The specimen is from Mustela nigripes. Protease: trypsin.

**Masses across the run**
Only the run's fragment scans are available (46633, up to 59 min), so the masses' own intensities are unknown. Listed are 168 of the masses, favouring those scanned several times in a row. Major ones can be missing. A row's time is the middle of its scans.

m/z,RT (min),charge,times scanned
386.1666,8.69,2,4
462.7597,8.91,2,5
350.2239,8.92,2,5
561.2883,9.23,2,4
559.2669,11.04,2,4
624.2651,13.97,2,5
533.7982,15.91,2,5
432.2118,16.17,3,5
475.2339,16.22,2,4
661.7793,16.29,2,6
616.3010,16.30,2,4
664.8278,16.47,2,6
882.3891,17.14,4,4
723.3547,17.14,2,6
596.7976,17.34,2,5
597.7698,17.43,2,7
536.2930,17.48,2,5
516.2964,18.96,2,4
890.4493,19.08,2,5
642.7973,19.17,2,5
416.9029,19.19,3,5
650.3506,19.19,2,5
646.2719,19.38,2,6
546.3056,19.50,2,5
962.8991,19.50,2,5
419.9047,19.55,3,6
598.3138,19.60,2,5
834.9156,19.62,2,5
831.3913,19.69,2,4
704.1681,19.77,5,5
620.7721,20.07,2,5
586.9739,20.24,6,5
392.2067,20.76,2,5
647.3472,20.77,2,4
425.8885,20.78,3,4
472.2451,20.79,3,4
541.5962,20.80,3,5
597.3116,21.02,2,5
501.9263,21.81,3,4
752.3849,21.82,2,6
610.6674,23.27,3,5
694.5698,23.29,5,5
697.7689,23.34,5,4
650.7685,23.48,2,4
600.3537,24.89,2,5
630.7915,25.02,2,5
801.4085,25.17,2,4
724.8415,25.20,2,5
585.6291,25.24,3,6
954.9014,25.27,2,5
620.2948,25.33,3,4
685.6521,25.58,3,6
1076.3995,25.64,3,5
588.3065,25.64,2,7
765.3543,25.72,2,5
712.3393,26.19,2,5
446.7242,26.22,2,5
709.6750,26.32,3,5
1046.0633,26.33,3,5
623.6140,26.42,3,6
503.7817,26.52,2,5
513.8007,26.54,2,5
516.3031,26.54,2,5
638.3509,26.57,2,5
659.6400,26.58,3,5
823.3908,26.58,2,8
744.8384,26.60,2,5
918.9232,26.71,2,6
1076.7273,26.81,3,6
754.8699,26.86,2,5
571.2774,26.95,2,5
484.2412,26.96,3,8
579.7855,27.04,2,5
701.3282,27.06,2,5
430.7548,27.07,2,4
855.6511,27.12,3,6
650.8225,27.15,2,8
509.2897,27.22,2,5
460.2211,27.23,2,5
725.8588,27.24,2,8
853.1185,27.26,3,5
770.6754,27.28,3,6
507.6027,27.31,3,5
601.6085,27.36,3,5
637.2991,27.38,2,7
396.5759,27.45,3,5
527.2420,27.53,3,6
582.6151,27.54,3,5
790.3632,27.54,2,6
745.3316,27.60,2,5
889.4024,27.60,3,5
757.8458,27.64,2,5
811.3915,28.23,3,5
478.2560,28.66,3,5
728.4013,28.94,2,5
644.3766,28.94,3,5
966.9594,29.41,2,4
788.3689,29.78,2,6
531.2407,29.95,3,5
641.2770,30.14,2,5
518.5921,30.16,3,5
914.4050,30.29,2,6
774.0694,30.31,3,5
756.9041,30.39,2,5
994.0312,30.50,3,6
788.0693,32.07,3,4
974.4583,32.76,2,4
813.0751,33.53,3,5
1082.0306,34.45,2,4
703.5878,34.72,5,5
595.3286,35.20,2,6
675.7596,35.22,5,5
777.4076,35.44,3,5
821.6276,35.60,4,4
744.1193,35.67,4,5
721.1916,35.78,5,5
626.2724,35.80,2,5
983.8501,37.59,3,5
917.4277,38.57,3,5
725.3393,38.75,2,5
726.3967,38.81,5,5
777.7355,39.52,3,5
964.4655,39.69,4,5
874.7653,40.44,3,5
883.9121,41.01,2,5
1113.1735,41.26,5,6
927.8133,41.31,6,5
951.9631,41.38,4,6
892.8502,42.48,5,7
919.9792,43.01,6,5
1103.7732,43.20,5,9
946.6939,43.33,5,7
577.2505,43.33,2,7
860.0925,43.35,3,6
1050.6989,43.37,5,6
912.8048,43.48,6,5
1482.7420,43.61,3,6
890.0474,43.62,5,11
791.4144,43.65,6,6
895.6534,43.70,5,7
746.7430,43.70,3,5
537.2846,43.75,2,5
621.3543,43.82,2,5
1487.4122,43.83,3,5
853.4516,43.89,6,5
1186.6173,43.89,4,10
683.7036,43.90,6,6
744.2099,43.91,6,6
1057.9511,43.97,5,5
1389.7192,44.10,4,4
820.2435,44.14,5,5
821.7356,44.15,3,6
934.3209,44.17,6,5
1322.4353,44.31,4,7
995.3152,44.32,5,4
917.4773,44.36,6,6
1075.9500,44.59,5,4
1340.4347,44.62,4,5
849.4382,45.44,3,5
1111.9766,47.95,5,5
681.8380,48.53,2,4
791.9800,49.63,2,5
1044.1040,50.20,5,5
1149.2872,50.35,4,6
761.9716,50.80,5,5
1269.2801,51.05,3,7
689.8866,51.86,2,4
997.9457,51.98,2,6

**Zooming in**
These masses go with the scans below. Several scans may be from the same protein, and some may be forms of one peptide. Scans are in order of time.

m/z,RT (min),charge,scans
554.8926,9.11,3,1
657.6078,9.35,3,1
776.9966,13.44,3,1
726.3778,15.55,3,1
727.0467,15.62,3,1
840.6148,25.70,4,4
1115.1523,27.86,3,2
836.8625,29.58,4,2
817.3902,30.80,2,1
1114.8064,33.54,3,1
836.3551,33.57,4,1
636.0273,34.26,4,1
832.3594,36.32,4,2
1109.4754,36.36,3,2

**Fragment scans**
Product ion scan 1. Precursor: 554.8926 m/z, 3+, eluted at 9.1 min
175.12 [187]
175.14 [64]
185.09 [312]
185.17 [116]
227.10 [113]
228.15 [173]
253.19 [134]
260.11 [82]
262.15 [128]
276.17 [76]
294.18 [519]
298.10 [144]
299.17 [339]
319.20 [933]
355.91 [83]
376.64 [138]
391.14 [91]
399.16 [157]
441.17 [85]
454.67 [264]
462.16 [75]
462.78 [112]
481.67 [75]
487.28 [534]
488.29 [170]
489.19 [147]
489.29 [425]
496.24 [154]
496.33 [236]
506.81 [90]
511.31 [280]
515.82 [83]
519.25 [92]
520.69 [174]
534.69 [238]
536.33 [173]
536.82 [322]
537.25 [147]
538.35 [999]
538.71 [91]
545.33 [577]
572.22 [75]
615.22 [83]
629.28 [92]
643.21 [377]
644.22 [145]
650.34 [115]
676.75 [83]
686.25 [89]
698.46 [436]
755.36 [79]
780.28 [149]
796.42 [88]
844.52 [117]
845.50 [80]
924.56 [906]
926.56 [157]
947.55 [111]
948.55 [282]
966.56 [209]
Peak labels: 294.18 is y2 +FK, 496.24 is y4 +SD, 298.10 is b2 +HC[+57.0215], 643.21 is b5 +ETD, 780.28 is b6 +H, 454.67 is b7^2 +Q, 534.69 is b8^2 +C[+57.0215], 276.17 is y2-H2O, 676.75 is b11-NH3^2, 615.22 is a5
Ranked matches:
1. HC[+57.0215]ETDHQC[+57.0215]VSDFK (0.90)
From: Antileukoproteinase (SLPI, M3Z1R4, Mustela putorius)

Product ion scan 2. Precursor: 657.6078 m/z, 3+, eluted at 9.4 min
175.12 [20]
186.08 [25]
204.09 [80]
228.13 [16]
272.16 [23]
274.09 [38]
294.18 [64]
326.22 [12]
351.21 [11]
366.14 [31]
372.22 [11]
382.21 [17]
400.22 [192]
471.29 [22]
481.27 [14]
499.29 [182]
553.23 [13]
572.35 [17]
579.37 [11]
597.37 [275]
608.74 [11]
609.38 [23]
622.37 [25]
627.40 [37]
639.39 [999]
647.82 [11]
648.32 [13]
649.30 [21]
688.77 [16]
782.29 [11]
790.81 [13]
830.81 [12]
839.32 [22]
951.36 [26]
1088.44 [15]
Against scan 1, this peptide measures about 308.15 Da heavier. The peaks in common include scan 1's y2. Moved by the same mass, divided by the ion's charge: that scan's b5 to 951.36 (b8 here), b6 to 1088.44 (b9 here), b7^2 to 608.74 (b10^2 here), b8^2 to 688.77 (b11^2 here).
Peak labels: 294.18 is y2 +FK, 951.36 is b8, 1088.44 is b9 +H, 608.74 is b10^2 +Q, 688.77 is b11^2 +C[+57.0215], 839.32 is b14^2 +VSD, 830.81 is b14-NH3^2
Ranked matches:
1. PPNHC[+57.0215]ETDHQC[+57.0215]VSDFK (0.80)
From: Antileukoproteinase (SLPI, M3Z1R4, Mustela putorius), if the peptide is right

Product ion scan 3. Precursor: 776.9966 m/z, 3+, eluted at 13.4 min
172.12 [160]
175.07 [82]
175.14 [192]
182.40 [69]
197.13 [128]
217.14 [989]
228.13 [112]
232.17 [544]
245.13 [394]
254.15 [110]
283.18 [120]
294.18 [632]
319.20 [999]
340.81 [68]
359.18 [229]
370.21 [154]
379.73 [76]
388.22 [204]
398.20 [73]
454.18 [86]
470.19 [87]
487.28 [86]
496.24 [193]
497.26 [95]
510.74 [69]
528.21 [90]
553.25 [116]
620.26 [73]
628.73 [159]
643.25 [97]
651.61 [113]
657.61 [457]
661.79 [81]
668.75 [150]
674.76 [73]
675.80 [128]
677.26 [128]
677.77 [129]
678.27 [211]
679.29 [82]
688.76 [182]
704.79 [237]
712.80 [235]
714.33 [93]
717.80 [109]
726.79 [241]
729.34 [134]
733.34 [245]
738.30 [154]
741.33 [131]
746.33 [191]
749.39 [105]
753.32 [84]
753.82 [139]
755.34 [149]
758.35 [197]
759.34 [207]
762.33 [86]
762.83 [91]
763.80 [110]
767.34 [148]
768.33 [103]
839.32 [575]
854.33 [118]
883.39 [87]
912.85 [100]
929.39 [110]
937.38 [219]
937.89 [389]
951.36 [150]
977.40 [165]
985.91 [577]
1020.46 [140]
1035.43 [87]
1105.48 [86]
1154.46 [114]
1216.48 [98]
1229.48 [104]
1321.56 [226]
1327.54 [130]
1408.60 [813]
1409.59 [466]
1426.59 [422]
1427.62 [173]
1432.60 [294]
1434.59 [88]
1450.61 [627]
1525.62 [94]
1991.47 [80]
Peak labels: 294.18 is y2 +FK, 496.24 is y4 +SD, 755.34 is y6 +C[+57.0215]V, 883.39 is y7 +Q, 1020.46 is y8 +H, 510.74 is y8^2, 1525.62 is y12, 937.38 is y15^2 +PNH, 985.91 is y16^2 +P, 657.61 is y16^3, 245.13 is b2 +ML, 359.18 is b3 +N, 977.40 is y16-NH3^2, 217.14 is a2
Ranked matches:
1. MLNPPNHC[+57.0215]ETDHQC[+57.0215]VSDFK (0.99)
From: Antileukoproteinase (SLPI, M3Z1R4, Mustela putorius)

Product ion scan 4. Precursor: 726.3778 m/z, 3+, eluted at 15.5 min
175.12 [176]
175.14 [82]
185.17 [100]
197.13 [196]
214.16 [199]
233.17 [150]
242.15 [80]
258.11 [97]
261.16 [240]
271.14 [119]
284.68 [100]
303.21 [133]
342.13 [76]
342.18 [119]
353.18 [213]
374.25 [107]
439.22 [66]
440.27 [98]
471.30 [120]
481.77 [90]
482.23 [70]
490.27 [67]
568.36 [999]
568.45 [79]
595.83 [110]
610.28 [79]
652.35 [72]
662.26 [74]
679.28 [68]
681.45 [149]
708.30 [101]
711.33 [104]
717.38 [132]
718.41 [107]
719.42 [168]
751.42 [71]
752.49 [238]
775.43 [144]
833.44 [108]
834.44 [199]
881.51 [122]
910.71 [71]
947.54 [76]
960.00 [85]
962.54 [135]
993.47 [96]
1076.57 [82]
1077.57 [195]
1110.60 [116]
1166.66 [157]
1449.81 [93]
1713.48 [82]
Peak labels: 374.25 is y3 +ARK, 471.30 is y4 +P, 568.36 is y5 +P, 284.68 is y5^2, 681.45 is y6 +L, 752.49 is y7 +A, 881.51 is y8 +E, 1166.66 is y11 +PST, 775.43 is y16^2, 242.15 is b2 +QL, 960.00 is y19-NH3^2, 353.18 is b3-NH3, 482.23 is b4-NH3, 610.28 is b5-H2O, 711.33 is b6-H2O, 993.47 is b10-H2O, 214.16 is a2, 258.11 is internal QE
Ranked matches:
1. QLQEETPAGGPSTEALPPARK (0.90)
From: NADH dehydrogenase [ubiquinone] 1 beta subcomplex subunit 9 (NDUFB9, M3XQE2, Mustela putorius)

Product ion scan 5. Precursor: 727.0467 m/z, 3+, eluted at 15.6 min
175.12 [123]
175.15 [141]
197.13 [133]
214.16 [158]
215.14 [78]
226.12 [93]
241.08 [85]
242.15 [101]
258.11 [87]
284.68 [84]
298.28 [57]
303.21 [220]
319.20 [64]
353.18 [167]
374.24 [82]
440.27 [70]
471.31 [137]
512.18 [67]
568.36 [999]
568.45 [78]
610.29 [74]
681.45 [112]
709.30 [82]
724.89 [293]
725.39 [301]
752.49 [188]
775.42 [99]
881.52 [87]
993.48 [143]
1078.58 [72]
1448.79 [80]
Peak labels: 471.31 is y4, 568.36 is y5 +P, 284.68 is y5^2, 681.45 is y6 +L, 752.49 is y7 +A, 881.52 is y8 +E, 1448.79 is y15, 724.89 is y15^2, 775.42 is y16^2 +T, 242.15 is b2 +QL, 353.18 is b3-NH3, 610.29 is b5-H2O, 993.48 is b10-H2O, 214.16 is a2, 226.12 is internal PAG, 258.11 is internal QE, 725.39 is y15^2 13C
Ranked matches:
1. QLQEETPAGGPSTEALPPARK as its M+2 isotope (0.90)
From: NADH dehydrogenase [ubiquinone] 1 beta subcomplex subunit 9 (NDUFB9, M3XQE2, Mustela putorius)

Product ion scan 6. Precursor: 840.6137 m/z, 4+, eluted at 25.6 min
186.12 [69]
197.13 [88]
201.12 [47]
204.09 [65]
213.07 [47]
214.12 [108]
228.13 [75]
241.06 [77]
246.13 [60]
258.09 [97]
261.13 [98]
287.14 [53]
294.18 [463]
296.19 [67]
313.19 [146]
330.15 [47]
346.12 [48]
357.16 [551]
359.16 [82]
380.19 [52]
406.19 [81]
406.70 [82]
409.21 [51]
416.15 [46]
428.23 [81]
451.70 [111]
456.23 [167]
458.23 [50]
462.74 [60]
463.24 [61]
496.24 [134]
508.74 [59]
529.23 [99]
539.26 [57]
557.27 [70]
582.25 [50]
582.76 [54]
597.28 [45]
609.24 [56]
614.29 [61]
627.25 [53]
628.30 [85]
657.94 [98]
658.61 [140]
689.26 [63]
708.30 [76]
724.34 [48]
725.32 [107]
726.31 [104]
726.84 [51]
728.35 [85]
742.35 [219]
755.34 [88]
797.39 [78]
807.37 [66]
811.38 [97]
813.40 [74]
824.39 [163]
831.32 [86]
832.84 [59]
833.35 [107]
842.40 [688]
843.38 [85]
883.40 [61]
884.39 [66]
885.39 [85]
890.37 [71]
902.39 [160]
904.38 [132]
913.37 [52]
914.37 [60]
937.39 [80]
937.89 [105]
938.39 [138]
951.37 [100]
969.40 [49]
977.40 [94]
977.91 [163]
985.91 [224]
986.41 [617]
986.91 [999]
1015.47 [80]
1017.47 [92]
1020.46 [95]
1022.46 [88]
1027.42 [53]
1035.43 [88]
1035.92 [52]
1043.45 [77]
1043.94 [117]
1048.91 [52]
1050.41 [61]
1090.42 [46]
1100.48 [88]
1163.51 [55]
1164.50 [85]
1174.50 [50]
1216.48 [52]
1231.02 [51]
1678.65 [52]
Against scan 3, the neutral mass is about 1030.46 Da heavier. Shared peaks include that scan's y2, y4, y6, y7, y8, y15^2 and y16^2.
Peak labels: 294.18 is y2 +FK, 409.21 is y3 +D, 496.24 is y4 +S, 755.34 is y6 +C[+57.0215]V, 883.40 is y7 +Q, 1020.46 is y8 +H, 937.39 is y15^2, 985.91 is y16^2 +P, 258.09 is b2 +C[+57.0215]P, 357.16 is b3 +V, 456.23 is b4 +V, 557.27 is b5 +T, 614.29 is b6 +G, 742.35 is b7 +Q, 902.39 is b8 +C[+57.0215], 1015.47 is b9 +L, 977.40 is y16-NH3^2, 1164.50 is y19-NH3^2, 539.26 is b5-H2O, 724.34 is b7-H2O, 725.32 is b7-NH3, 884.39 is b8-H2O, 428.23 is a4, 287.14 is internal TGQ, 346.12 is internal GQC[+57.0215], 937.89 is y15^2 13C, 938.39 is y15^2 13C2, 977.91 is y16-NH3^2 13C
Ranked matches:
1. C[+57.0215]PVVTGQC[+57.0215]LM[+15.9949]LNPPNHC[+57.0215]ETDHQC[+57.0215]VSDFK (0.99)
From: Antileukoproteinase (SLPI, M3Z1R4, Mustela putorius)

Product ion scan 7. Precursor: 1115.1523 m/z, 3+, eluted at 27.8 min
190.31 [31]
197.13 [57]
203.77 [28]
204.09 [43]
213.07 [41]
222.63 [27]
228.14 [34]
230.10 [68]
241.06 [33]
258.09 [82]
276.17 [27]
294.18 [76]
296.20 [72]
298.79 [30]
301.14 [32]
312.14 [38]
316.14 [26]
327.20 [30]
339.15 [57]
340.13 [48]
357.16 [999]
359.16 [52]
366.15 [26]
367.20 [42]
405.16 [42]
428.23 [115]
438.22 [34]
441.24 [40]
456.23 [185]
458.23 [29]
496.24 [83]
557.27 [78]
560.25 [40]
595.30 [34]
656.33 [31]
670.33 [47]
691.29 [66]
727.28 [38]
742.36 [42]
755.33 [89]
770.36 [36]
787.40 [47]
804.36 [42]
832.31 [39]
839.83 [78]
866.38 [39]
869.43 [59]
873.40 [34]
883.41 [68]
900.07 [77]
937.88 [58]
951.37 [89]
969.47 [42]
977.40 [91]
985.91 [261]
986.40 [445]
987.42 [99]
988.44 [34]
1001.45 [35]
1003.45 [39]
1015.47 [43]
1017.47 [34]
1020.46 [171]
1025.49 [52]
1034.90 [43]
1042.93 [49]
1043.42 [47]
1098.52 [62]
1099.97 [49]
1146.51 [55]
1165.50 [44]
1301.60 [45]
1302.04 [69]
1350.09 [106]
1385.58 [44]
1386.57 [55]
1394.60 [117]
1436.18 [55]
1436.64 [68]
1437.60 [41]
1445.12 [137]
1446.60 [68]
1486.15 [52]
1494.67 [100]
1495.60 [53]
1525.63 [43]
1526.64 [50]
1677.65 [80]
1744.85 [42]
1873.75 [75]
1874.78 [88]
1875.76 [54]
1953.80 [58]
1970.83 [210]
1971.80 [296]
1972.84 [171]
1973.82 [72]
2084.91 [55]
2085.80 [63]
Compared with scan 6, this peptide measures about 15.99 Da lighter. The peaks in common include scan 6's b7, b9, y2, y4, y6, y7, y8 and y16^2.
Peak labels: 294.18 is y2 +FK, 496.24 is y4 +SD, 595.30 is y5 +V, 755.33 is y6 +C[+57.0215], 883.41 is y7 +Q, 1020.46 is y8 +H, 1525.63 is y12, 1873.75 is y15 +PNH, 1970.83 is y16 +P, 985.91 is y16^2, 1042.93 is y17^2 +N, 258.09 is b2 +C[+57.0215]P, 357.16 is b3 +V, 456.23 is b4 +V, 557.27 is b5 +T, 742.36 is b7 +GQ, 1015.47 is b9 +C[+57.0215]L, 1146.51 is b10 +M, 276.17 is y2-H2O, 866.38 is y7-NH3, 1953.80 is y16-NH3, 977.40 is y16-NH3^2, 1385.58 is y23-NH3^2, 339.15 is b3-H2O, 438.22 is b4-H2O, 230.10 is a2, 428.23 is a4, 296.20 is internal PVV, 405.16 is internal C[+57.0215]LM, 986.40 is y16^2 13C, 1526.64 is y12 13C
Ranked matches:
1. C[+57.0215]PVVTGQC[+57.0215]LMLNPPNHC[+57.0215]ETDHQC[+57.0215]VSDFK (0.99)
From: Antileukoproteinase (SLPI, M3Z1R4, Mustela putorius)

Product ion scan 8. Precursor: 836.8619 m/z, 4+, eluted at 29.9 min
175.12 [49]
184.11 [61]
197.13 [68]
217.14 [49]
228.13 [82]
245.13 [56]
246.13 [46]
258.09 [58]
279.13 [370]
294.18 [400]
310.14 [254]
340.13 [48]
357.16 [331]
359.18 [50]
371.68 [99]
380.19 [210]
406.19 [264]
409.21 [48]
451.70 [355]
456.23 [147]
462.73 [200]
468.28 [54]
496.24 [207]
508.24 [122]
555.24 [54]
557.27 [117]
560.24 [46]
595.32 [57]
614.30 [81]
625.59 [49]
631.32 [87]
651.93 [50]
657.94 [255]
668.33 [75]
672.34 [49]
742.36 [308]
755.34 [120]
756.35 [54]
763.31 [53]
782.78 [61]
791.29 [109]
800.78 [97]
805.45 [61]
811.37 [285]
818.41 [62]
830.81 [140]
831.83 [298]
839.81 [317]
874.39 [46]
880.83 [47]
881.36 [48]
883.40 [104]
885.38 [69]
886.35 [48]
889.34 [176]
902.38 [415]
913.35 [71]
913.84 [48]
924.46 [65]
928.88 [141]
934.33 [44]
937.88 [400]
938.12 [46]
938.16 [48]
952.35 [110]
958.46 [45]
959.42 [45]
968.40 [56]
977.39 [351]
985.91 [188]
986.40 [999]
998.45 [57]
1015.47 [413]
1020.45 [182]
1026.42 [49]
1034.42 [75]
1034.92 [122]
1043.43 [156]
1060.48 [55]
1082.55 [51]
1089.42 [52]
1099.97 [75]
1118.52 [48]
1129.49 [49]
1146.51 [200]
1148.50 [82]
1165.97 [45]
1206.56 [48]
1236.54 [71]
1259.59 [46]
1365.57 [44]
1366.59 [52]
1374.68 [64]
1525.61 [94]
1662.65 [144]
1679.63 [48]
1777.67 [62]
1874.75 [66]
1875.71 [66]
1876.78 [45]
Relative to scan 7, the neutral mass is about 0.98 Da heavier. Recurring here: that scan's b10, y2, y4, y5, y6, y7, y8 and y12. Moved by the same mass, divided by the ion's charge: scan 7's y15 to 1874.75, y16^2 to 986.40, y17^2 to 1043.43.
Peak labels: 294.18 is y2 +FK, 409.21 is y3 +D, 496.24 is y4 +S, 595.32 is y5 +V, 755.34 is y6 +C[+57.0215], 883.40 is y7 +Q, 1020.45 is y8 +H, 1236.54 is y10 +TD, 1365.57 is y11 +E, 1525.61 is y12 +C[+57.0215], 763.31 is y12^2, 1662.65 is y13 +H, 831.83 is y13^2, 1777.67 is y14 +N[+0.9840], 889.34 is y14^2, 1874.75 is y15 +P, 937.88 is y15^2, 625.59 is y15^3, 986.40 is y16^2 +P, 657.94 is y16^3, 1043.43 is y17^2 +N, 1099.97 is y18^2 +L, 258.09 is b2 +C[+57.0215]P, 357.16 is b3 +V, 456.23 is b4 +V, 557.27 is b5 +T, 614.30 is b6 +G, 742.36 is b7 +Q, 902.38 is b8 +C[+57.0215], 1015.47 is b9 +L, 1146.51 is b10 +M, 1259.59 is b11 +L, 880.83 is y14-NH3^2, 928.88 is y15-H2O^2, 977.39 is y16-H2O^2, 1034.42 is y17-H2O^2, 1034.92 is y17-NH3^2, 998.45 is b9-NH3, 1129.49 is b10-NH3, 874.39 is a8, 1118.52 is a10, 197.13 is internal PV, 217.14 is internal LM-CO, 228.13 is internal LN, 245.13 is internal LM, 310.14 is internal PPN[+0.9840], 359.18 is internal MLN
Ranked matches:
1. C[+57.0215]PVVTGQC[+57.0215]LMLNPPN[+0.9840]HC[+57.0215]ETDHQC[+57.0215]VSDFK (0.98)
From: Antileukoproteinase (SLPI, M3Z1R4, Mustela putorius)

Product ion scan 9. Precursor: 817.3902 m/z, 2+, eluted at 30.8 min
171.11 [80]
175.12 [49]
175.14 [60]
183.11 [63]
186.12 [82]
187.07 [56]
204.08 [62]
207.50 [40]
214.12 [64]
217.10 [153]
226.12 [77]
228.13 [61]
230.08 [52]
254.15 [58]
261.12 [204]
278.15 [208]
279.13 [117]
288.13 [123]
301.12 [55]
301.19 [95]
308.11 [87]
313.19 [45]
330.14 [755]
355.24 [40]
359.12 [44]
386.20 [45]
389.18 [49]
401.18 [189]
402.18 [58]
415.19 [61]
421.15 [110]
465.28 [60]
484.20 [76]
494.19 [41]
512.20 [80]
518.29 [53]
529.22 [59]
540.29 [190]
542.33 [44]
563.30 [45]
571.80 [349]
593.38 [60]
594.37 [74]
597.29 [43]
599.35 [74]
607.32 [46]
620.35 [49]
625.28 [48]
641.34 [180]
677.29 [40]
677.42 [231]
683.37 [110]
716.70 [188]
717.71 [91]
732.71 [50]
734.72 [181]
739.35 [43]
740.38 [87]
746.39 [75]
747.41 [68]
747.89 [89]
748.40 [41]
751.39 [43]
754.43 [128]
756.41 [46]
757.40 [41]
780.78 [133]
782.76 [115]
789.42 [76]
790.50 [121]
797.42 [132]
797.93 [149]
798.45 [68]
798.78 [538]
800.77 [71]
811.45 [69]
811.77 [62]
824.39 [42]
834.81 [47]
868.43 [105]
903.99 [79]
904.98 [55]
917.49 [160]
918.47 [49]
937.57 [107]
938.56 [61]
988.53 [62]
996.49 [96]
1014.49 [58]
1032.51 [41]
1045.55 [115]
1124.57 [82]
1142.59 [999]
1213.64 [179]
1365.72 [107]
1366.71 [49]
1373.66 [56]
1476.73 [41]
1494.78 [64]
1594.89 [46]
Peak labels: 540.29 is y4, 641.34 is y5 +T, 754.43 is y6 +L, 917.49 is y7 +Y, 988.53 is y8 +A, 1045.55 is y9 +G, 1142.59 is y10 +P, 571.80 is y10^2, 1213.64 is y11 +A, 607.32 is y11^2, 1373.66 is y12 +C[+57.0215], 261.12 is b2 +[+42.0106]-AF, 421.15 is b3 +C[+57.0215], 386.20 is y3-NH3, 1124.57 is y10-H2O, 563.30 is y10-NH3^2, 226.12 is internal APG, 389.18 is internal PGAY
Ranked matches:
1. [+42.0106]-AFC[+57.0215]APGAYLTHQQK (0.99)
From: NADH dehydrogenase [ubiquinone] 1 beta subcomplex subunit 9 (NDUFB9, M3XQE2, Mustela putorius)

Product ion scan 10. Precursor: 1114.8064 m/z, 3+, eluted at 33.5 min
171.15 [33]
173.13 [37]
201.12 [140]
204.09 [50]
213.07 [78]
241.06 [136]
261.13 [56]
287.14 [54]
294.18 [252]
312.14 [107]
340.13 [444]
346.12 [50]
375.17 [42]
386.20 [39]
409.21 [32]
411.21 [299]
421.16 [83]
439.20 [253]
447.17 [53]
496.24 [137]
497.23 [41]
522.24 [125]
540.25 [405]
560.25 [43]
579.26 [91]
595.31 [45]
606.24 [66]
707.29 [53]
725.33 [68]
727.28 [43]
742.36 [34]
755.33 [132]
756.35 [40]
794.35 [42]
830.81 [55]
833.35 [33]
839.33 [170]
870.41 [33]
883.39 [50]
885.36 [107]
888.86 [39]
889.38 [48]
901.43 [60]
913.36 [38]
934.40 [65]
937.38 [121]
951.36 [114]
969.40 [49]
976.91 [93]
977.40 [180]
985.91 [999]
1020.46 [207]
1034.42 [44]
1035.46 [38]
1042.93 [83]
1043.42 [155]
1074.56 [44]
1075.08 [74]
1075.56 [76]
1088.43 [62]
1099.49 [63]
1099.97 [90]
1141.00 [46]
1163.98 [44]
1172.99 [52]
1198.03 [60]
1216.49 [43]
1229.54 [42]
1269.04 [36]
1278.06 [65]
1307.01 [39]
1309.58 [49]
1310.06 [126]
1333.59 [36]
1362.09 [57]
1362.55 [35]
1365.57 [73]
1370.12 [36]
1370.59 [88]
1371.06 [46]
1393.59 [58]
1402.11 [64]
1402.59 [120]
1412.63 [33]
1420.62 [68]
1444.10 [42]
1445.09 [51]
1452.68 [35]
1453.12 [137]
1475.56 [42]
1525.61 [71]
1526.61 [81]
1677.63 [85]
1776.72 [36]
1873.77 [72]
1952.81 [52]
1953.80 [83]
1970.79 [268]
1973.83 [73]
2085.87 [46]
Compared with scan 6, this peptide measures about 17.03 Da lighter. The peaks in common include that scan's y2, y3, y4, y6, y7, y8, y15^2 and y16^2. Shifted by that mass: scan 6's b2 to 241.06, b3 to 340.13, b4 to 439.20, b5 to 540.25, b7 to 725.33.
Peak labels: 294.18 is y2 +FK, 409.21 is y3 +D, 496.24 is y4 +S, 595.31 is y5 +V, 755.33 is y6 +C[+57.0215], 883.39 is y7 +Q, 1020.46 is y8 +H, 1365.57 is y11 +ETD, 1525.61 is y12 +C[+57.0215], 1776.72 is y14 +NH, 888.86 is y14^2, 1873.77 is y15 +P, 937.38 is y15^2, 1970.79 is y16 +P, 985.91 is y16^2, 1042.93 is y17^2 +N, 1099.49 is y18^2 +L, 1172.99 is y19^2 +M[+15.9949], 1229.54 is y20^2 +L, 1402.11 is y23^2 +GQC[+57.0215], 241.06 is b2 +C[+39.9949]P, 340.13 is b3 +V, 439.20 is b4 +V, 540.25 is b5 +T, 725.33 is b7 +GQ, 885.36 is b8 +C[+57.0215], 1952.81 is y16-H2O, 1953.80 is y16-NH3, 976.91 is y16-H2O^2, 977.40 is y16-NH3^2, 1034.42 is y17-NH3^2, 1141.00 is y19-CH4SO^2, 1163.98 is y19-H2O^2, 1393.59 is y23-NH3^2, 1444.10 is y24-NH3^2, 522.24 is b5-H2O, 579.26 is b6-H2O, 213.07 is a2, 312.14 is a3, 411.21 is a4, 173.13 is internal VT-CO, 201.12 is internal VT, 261.13 is internal LM[+15.9949], 287.14 is internal TGQ, 346.12 is internal GQC[+57.0215], 375.17 is internal M[+15.9949]LN, 386.20 is internal VTGQ, 421.16 is internal C[+57.0215]LM[+15.9949], 447.17 is internal TGQC[+57.0215], 1526.61 is y12 13C
Ranked matches:
1. C[+39.9949]PVVTGQC[+57.0215]LM[+15.9949]LNPPNHC[+57.0215]ETDHQC[+57.0215]VSDFK (0.75)
From: Antileukoproteinase (SLPI, M3Z1R4, Mustela putorius), if the peptide is right

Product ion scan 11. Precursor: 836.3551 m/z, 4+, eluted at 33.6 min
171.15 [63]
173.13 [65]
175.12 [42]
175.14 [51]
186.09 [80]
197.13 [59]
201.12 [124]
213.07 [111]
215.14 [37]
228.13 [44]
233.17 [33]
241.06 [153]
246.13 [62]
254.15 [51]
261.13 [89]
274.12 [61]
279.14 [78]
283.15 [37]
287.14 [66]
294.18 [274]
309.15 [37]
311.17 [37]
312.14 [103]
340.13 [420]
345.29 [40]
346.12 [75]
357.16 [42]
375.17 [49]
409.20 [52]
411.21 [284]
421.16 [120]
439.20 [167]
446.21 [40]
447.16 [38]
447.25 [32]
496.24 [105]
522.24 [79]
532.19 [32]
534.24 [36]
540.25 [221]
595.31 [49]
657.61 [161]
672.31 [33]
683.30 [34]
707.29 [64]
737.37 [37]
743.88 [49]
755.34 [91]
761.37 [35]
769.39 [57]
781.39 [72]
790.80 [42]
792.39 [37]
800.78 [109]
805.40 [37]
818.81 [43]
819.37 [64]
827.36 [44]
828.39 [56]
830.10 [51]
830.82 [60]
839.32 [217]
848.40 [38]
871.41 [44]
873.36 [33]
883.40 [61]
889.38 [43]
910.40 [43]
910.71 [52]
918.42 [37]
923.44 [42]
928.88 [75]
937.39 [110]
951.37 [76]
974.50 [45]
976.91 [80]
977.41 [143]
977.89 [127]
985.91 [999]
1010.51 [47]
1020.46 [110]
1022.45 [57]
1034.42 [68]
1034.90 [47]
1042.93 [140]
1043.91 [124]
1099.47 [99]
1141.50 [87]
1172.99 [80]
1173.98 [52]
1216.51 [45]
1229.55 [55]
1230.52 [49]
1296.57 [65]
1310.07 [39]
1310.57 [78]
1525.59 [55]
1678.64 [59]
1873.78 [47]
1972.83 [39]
Relative to scan 6, this peptide measures about 17.03 Da lighter. The peaks in common include scan 6's y2, y3, y4, y6, y7, y8, y15^2 and y16^2. Shifted by that mass: scan 6's b2 to 241.06, b3 to 340.13, b4 to 439.20, b5 to 540.25.
Peak labels: 294.18 is y2 +FK, 409.20 is y3 +D, 496.24 is y4 +S, 595.31 is y5 +V, 755.34 is y6 +C[+57.0215], 883.40 is y7 +Q, 1020.46 is y8 +H, 683.30 is y11^2 +ETD, 1525.59 is y12 +C[+57.0215], 1873.78 is y15 +PNH, 937.39 is y15^2, 985.91 is y16^2 +P, 657.61 is y16^3, 1042.93 is y17^2 +N, 1099.47 is y18^2 +L, 1172.99 is y19^2 +M[+15.9949], 1229.55 is y20^2 +L, 873.36 is y21^3 +C[+57.0215], 241.06 is b2 +C[+39.9949]P, 340.13 is b3 +V, 439.20 is b4 +V, 540.25 is b5 +T, 1230.52 is b21^2, 928.88 is y15-NH3^2, 976.91 is y16-H2O^2, 977.41 is y16-NH3^2, 1034.42 is y17-NH3^2, 522.24 is b5-H2O, 213.07 is a2, 312.14 is a3, 411.21 is a4, 173.13 is internal VT-CO, 186.09 is internal GQ, 197.13 is internal PV, 201.12 is internal VT, 228.13 is internal LN, 246.13 is internal C[+57.0215]L-CO, 261.13 is internal LM[+15.9949], 274.12 is internal C[+57.0215]L, 287.14 is internal TGQ, 309.15 is internal NPP, 346.12 is internal GQC[+57.0215], 375.17 is internal M[+15.9949]LN, 421.16 is internal C[+57.0215]LM[+15.9949], 447.16 is internal TGQC[+57.0215], 534.24 is internal C[+57.0215]LM[+15.9949]L
Ranked matches:
1. C[+39.9949]PVVTGQC[+57.0215]LM[+15.9949]LNPPNHC[+57.0215]ETDHQC[+57.0215]VSDFK (0.75)
From: Antileukoproteinase (SLPI, M3Z1R4, Mustela putorius), if the peptide is right

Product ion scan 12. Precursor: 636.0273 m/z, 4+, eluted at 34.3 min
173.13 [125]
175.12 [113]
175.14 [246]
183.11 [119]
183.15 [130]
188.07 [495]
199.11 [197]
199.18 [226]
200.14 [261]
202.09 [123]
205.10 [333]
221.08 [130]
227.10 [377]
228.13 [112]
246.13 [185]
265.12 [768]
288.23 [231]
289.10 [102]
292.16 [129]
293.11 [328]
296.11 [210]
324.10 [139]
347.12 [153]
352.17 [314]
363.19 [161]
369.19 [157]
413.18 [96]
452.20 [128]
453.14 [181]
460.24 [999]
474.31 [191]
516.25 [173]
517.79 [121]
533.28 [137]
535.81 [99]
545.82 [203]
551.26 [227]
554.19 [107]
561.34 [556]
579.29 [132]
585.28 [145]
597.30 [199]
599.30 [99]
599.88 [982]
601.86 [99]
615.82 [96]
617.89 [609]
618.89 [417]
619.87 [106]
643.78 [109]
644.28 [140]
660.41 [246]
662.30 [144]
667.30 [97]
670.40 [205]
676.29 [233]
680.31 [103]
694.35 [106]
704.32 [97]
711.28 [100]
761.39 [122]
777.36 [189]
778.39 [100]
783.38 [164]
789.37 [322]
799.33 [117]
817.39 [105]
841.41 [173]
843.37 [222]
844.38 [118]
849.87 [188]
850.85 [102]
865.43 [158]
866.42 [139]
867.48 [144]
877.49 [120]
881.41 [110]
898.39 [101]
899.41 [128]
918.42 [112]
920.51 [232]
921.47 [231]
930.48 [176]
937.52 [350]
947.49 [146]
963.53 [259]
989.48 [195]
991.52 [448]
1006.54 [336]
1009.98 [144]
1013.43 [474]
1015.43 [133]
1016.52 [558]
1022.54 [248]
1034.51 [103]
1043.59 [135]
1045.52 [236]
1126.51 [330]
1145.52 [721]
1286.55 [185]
Peak labels: 363.19 is y3 +SEK, 460.24 is y4 +P, 597.30 is y5 +H, 783.38 is y6 +W, 898.39 is y7 +D, 1013.43 is y8 +D, 1126.51 is y9 +L, 1286.55 is y10 +C[+57.0215], 643.78 is y10^2, 849.87 is y13^2 +PEW, 899.41 is y14^2 +V, 293.11 is b2 +YE, 453.14 is b3 +C[+57.0215], 843.37 is b6 +YKV, 579.29 is y5-H2O, 413.18 is b6-H2O^2, 265.12 is a2, 452.20 is internal C[+57.0215]YK, 551.26 is internal C[+57.0215]YKV, 644.28 is y10^2 13C
Ranked matches:
1. YEC[+57.0215]YKVPEWC[+57.0215]LDDWHPSEK (0.99)
From: NADH dehydrogenase [ubiquinone] 1 beta subcomplex subunit 9 (NDUFB9, M3XQE2, Mustela putorius)

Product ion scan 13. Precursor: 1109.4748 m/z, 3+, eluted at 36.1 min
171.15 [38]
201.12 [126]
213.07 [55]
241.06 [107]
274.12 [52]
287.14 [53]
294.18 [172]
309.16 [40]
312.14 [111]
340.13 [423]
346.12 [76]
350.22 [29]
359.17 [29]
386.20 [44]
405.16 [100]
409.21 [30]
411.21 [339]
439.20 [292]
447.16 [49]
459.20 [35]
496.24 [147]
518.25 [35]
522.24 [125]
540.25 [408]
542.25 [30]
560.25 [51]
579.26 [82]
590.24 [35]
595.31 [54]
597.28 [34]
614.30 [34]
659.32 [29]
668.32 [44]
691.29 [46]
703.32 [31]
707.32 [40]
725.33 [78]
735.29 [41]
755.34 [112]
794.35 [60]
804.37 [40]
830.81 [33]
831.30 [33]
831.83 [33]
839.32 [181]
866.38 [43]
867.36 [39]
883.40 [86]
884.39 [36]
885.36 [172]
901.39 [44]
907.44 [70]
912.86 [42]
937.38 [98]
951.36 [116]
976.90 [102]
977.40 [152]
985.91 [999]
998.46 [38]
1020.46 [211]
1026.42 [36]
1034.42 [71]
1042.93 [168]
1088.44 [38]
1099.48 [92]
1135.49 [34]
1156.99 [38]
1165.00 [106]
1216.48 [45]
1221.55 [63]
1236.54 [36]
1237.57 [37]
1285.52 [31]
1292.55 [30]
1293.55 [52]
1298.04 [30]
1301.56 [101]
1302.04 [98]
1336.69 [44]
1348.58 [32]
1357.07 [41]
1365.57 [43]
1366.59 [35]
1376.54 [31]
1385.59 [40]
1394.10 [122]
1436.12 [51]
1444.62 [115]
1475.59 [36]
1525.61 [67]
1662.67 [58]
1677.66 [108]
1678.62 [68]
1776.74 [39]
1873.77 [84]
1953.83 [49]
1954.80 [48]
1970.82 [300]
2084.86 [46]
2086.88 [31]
Relative to scan 7, the neutral mass is about 17.03 Da lighter. Shared peaks include that scan's y6, y7, y8, y12, y15, y16, y16^2 and y17^2. Shifted by that mass: scan 7's b3 to 340.13, b4 to 439.20, b5 to 540.25, b7 to 725.33, b9 to 998.46.
Peak labels: 294.18 is y2 +FK, 409.21 is y3 +D, 496.24 is y4 +S, 595.31 is y5 +V, 755.34 is y6 +C[+57.0215], 883.40 is y7 +Q, 1020.46 is y8 +H, 1135.49 is y9 +D, 1236.54 is y10 +T, 1365.57 is y11 +E, 1525.61 is y12 +C[+57.0215], 1662.67 is y13 +H, 831.83 is y13^2, 1776.74 is y14 +N, 1873.77 is y15 +P, 937.38 is y15^2, 1970.82 is y16 +P, 985.91 is y16^2, 2084.86 is y17 +N, 1042.93 is y17^2, 1099.48 is y18^2 +L, 1165.00 is y19^2 +M, 1221.55 is y20^2 +L, 1301.56 is y21^2 +C[+57.0215], 1394.10 is y23^2 +GQ, 1444.62 is y24^2 +T, 241.06 is b2 +C[+39.9949]P, 340.13 is b3 +V, 439.20 is b4 +V, 540.25 is b5 +T, 597.28 is b6 +G, 725.33 is b7 +Q, 885.36 is b8 +C[+57.0215], 998.46 is b9 +L, 866.38 is y7-NH3, 976.90 is y16-H2O^2, 977.40 is y16-NH3^2, 1034.42 is y17-NH3^2, 1292.55 is y21-H2O^2, 1357.07 is y22-NH3^2, 1385.59 is y23-NH3^2, 1436.12 is y24-NH3^2, 522.24 is b5-H2O, 579.26 is b6-H2O, 707.32 is b7-H2O, 867.36 is b8-H2O, 213.07 is a2, 312.14 is a3, 411.21 is a4, 201.12 is internal VT, 274.12 is internal C[+57.0215]L, 287.14 is internal TGQ, 309.16 is internal NPP, 346.12 is internal GQC[+57.0215], 386.20 is internal VTGQ, 405.16 is internal C[+57.0215]LM, 447.16 is internal TGQC[+57.0215], 459.20 is internal GQC[+57.0215]L, 518.25 is internal C[+57.0215]LML, 735.29 is internal PPNHC[+57.0215]E
Ranked matches:
1. C[+39.9949]PVVTGQC[+57.0215]LMLNPPNHC[+57.0215]ETDHQC[+57.0215]VSDFK (0.75)
From: Antileukoproteinase (SLPI, M3Z1R4, Mustela putorius), if the peptide is right

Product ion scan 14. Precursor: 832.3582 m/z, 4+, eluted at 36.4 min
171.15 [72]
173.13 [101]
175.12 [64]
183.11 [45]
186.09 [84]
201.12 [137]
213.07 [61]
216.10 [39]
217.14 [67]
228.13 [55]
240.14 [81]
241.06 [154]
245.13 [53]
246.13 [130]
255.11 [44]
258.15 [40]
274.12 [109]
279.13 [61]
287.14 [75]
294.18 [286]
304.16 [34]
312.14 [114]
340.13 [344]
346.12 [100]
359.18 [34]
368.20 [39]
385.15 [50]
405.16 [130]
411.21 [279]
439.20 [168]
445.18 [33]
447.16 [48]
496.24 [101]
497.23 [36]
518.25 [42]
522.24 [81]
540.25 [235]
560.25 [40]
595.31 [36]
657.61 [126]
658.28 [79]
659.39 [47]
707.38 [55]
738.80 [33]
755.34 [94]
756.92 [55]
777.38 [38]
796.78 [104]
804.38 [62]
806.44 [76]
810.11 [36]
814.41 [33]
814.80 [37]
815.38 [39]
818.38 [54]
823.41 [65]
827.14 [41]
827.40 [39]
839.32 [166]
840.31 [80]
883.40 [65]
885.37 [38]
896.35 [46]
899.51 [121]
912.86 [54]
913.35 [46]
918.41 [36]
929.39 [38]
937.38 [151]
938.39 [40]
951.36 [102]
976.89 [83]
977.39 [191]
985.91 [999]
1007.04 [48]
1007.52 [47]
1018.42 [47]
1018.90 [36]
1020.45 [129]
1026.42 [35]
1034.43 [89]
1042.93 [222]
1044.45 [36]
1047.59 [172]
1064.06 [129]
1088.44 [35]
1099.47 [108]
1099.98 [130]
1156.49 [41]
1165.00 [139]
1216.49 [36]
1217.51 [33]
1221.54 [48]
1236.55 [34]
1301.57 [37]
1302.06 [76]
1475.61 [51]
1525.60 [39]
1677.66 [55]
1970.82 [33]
Relative to scan 7, the neutral mass is about 17.03 Da lighter. Shared peaks include that scan's y5, y6, y7, y8, y12, y16, y16^2 and y17^2. Shifted by that mass: scan 7's b2 to 241.06, b3 to 340.13, b4 to 439.20, b5 to 540.25.
Peak labels: 294.18 is y2 +FK, 496.24 is y4 +SD, 595.31 is y5 +V, 755.34 is y6 +C[+57.0215], 883.40 is y7 +Q, 1020.45 is y8 +H, 1236.55 is y10 +TD, 1525.60 is y12 +C[+57.0215]E, 937.38 is y15^2 +PNH, 1970.82 is y16 +P, 985.91 is y16^2, 657.61 is y16^3, 1042.93 is y17^2 +N, 1099.47 is y18^2 +L, 1165.00 is y19^2 +M, 1221.54 is y20^2 +L, 241.06 is b2 +C[+39.9949]P, 340.13 is b3 +V, 439.20 is b4 +V, 540.25 is b5 +T, 885.37 is b8 +GQC[+57.0215], 976.89 is y16-H2O^2, 977.39 is y16-NH3^2, 1034.43 is y17-NH3^2, 1156.49 is y19-NH3^2, 522.24 is b5-H2O, 213.07 is a2, 312.14 is a3, 411.21 is a4, 173.13 is internal VT-CO, 183.11 is internal VT-H2O, 186.09 is internal GQ, 201.12 is internal VT, 217.14 is internal LM-CO, 228.13 is internal LN, 240.14 is internal VTG-H2O, 245.13 is internal LM, 246.13 is internal C[+57.0215]L-CO, 258.15 is internal VTG, 274.12 is internal C[+57.0215]L, 287.14 is internal TGQ, 346.12 is internal GQC[+57.0215], 359.18 is internal MLN, 405.16 is internal C[+57.0215]LM, 447.16 is internal TGQC[+57.0215]
Ranked matches:
1. C[+39.9949]PVVTGQC[+57.0215]LMLNPPNHC[+57.0215]ETDHQC[+57.0215]VSDFK (0.75)
From: Antileukoproteinase (SLPI, M3Z1R4, Mustela putorius), if the peptide is right

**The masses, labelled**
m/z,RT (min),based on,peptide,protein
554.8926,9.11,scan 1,HC[+57.0215]ETDHQC[+57.0215]VSDFK,SLPI
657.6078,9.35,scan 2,PPNHC[+57.0215]ETDHQC[+57.0215]VSDFK (uncertain),"SLPI, if the peptide is right"
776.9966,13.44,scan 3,MLNPPNHC[+57.0215]ETDHQC[+57.0215]VSDFK,SLPI
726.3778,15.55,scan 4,QLQEETPAGGPSTEALPPARK,NDUFB9
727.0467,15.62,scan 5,QLQEETPAGGPSTEALPPARK as its M+2 isotope,NDUFB9
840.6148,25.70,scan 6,C[+57.0215]PVVTGQC[+57.0215]LM[+15.9949]LNPPNHC[+57.0215]ETDHQC[+57.0215]VSDFK,SLPI
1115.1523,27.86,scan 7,C[+57.0215]PVVTGQC[+57.0215]LMLNPPNHC[+57.0215]ETDHQC[+57.0215]VSDFK,SLPI
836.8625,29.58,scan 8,C[+57.0215]PVVTGQC[+57.0215]LMLNPPN[+0.9840]HC[+57.0215]ETDHQC[+57.0215]VSDFK,SLPI
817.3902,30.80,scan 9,[+42.0106]-AFC[+57.0215]APGAYLTHQQK,NDUFB9
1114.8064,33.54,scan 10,C[+39.9949]PVVTGQC[+57.0215]LM[+15.9949]LNPPNHC[+57.0215]ETDHQC[+57.0215]VSDFK (uncertain),"SLPI, if the peptide is right"
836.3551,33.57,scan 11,C[+39.9949]PVVTGQC[+57.0215]LM[+15.9949]LNPPNHC[+57.0215]ETDHQC[+57.0215]VSDFK (uncertain),"SLPI, if the peptide is right"
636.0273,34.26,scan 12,YEC[+57.0215]YKVPEWC[+57.0215]LDDWHPSEK,NDUFB9
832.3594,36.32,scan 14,C[+39.9949]PVVTGQC[+57.0215]LMLNPPNHC[+57.0215]ETDHQC[+57.0215]VSDFK (uncertain),"SLPI, if the peptide is right"
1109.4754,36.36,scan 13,C[+39.9949]PVVTGQC[+57.0215]LMLNPPNHC[+57.0215]ETDHQC[+57.0215]VSDFK (uncertain),"SLPI, if the peptide is right"

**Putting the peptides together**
- Scans 1, 3, 6, 7 and 8: 3 peptides of Antileukoproteinase (SLPI, M3Z1R4, Mustela putorius). These scans cover residues 89-116 of its 130 residues. Scans 2, 10, 11, 13 and 14 may belong here too.
- Scans 4, 5, 9 and 12: 3 peptides of NADH dehydrogenase [ubiquinone] 1 beta subcomplex subunit 9 (NDUFB9, M3XQE2, Mustela putorius). These scans cover residues 2-15, 94-112 and 139-159 of its 179 residues.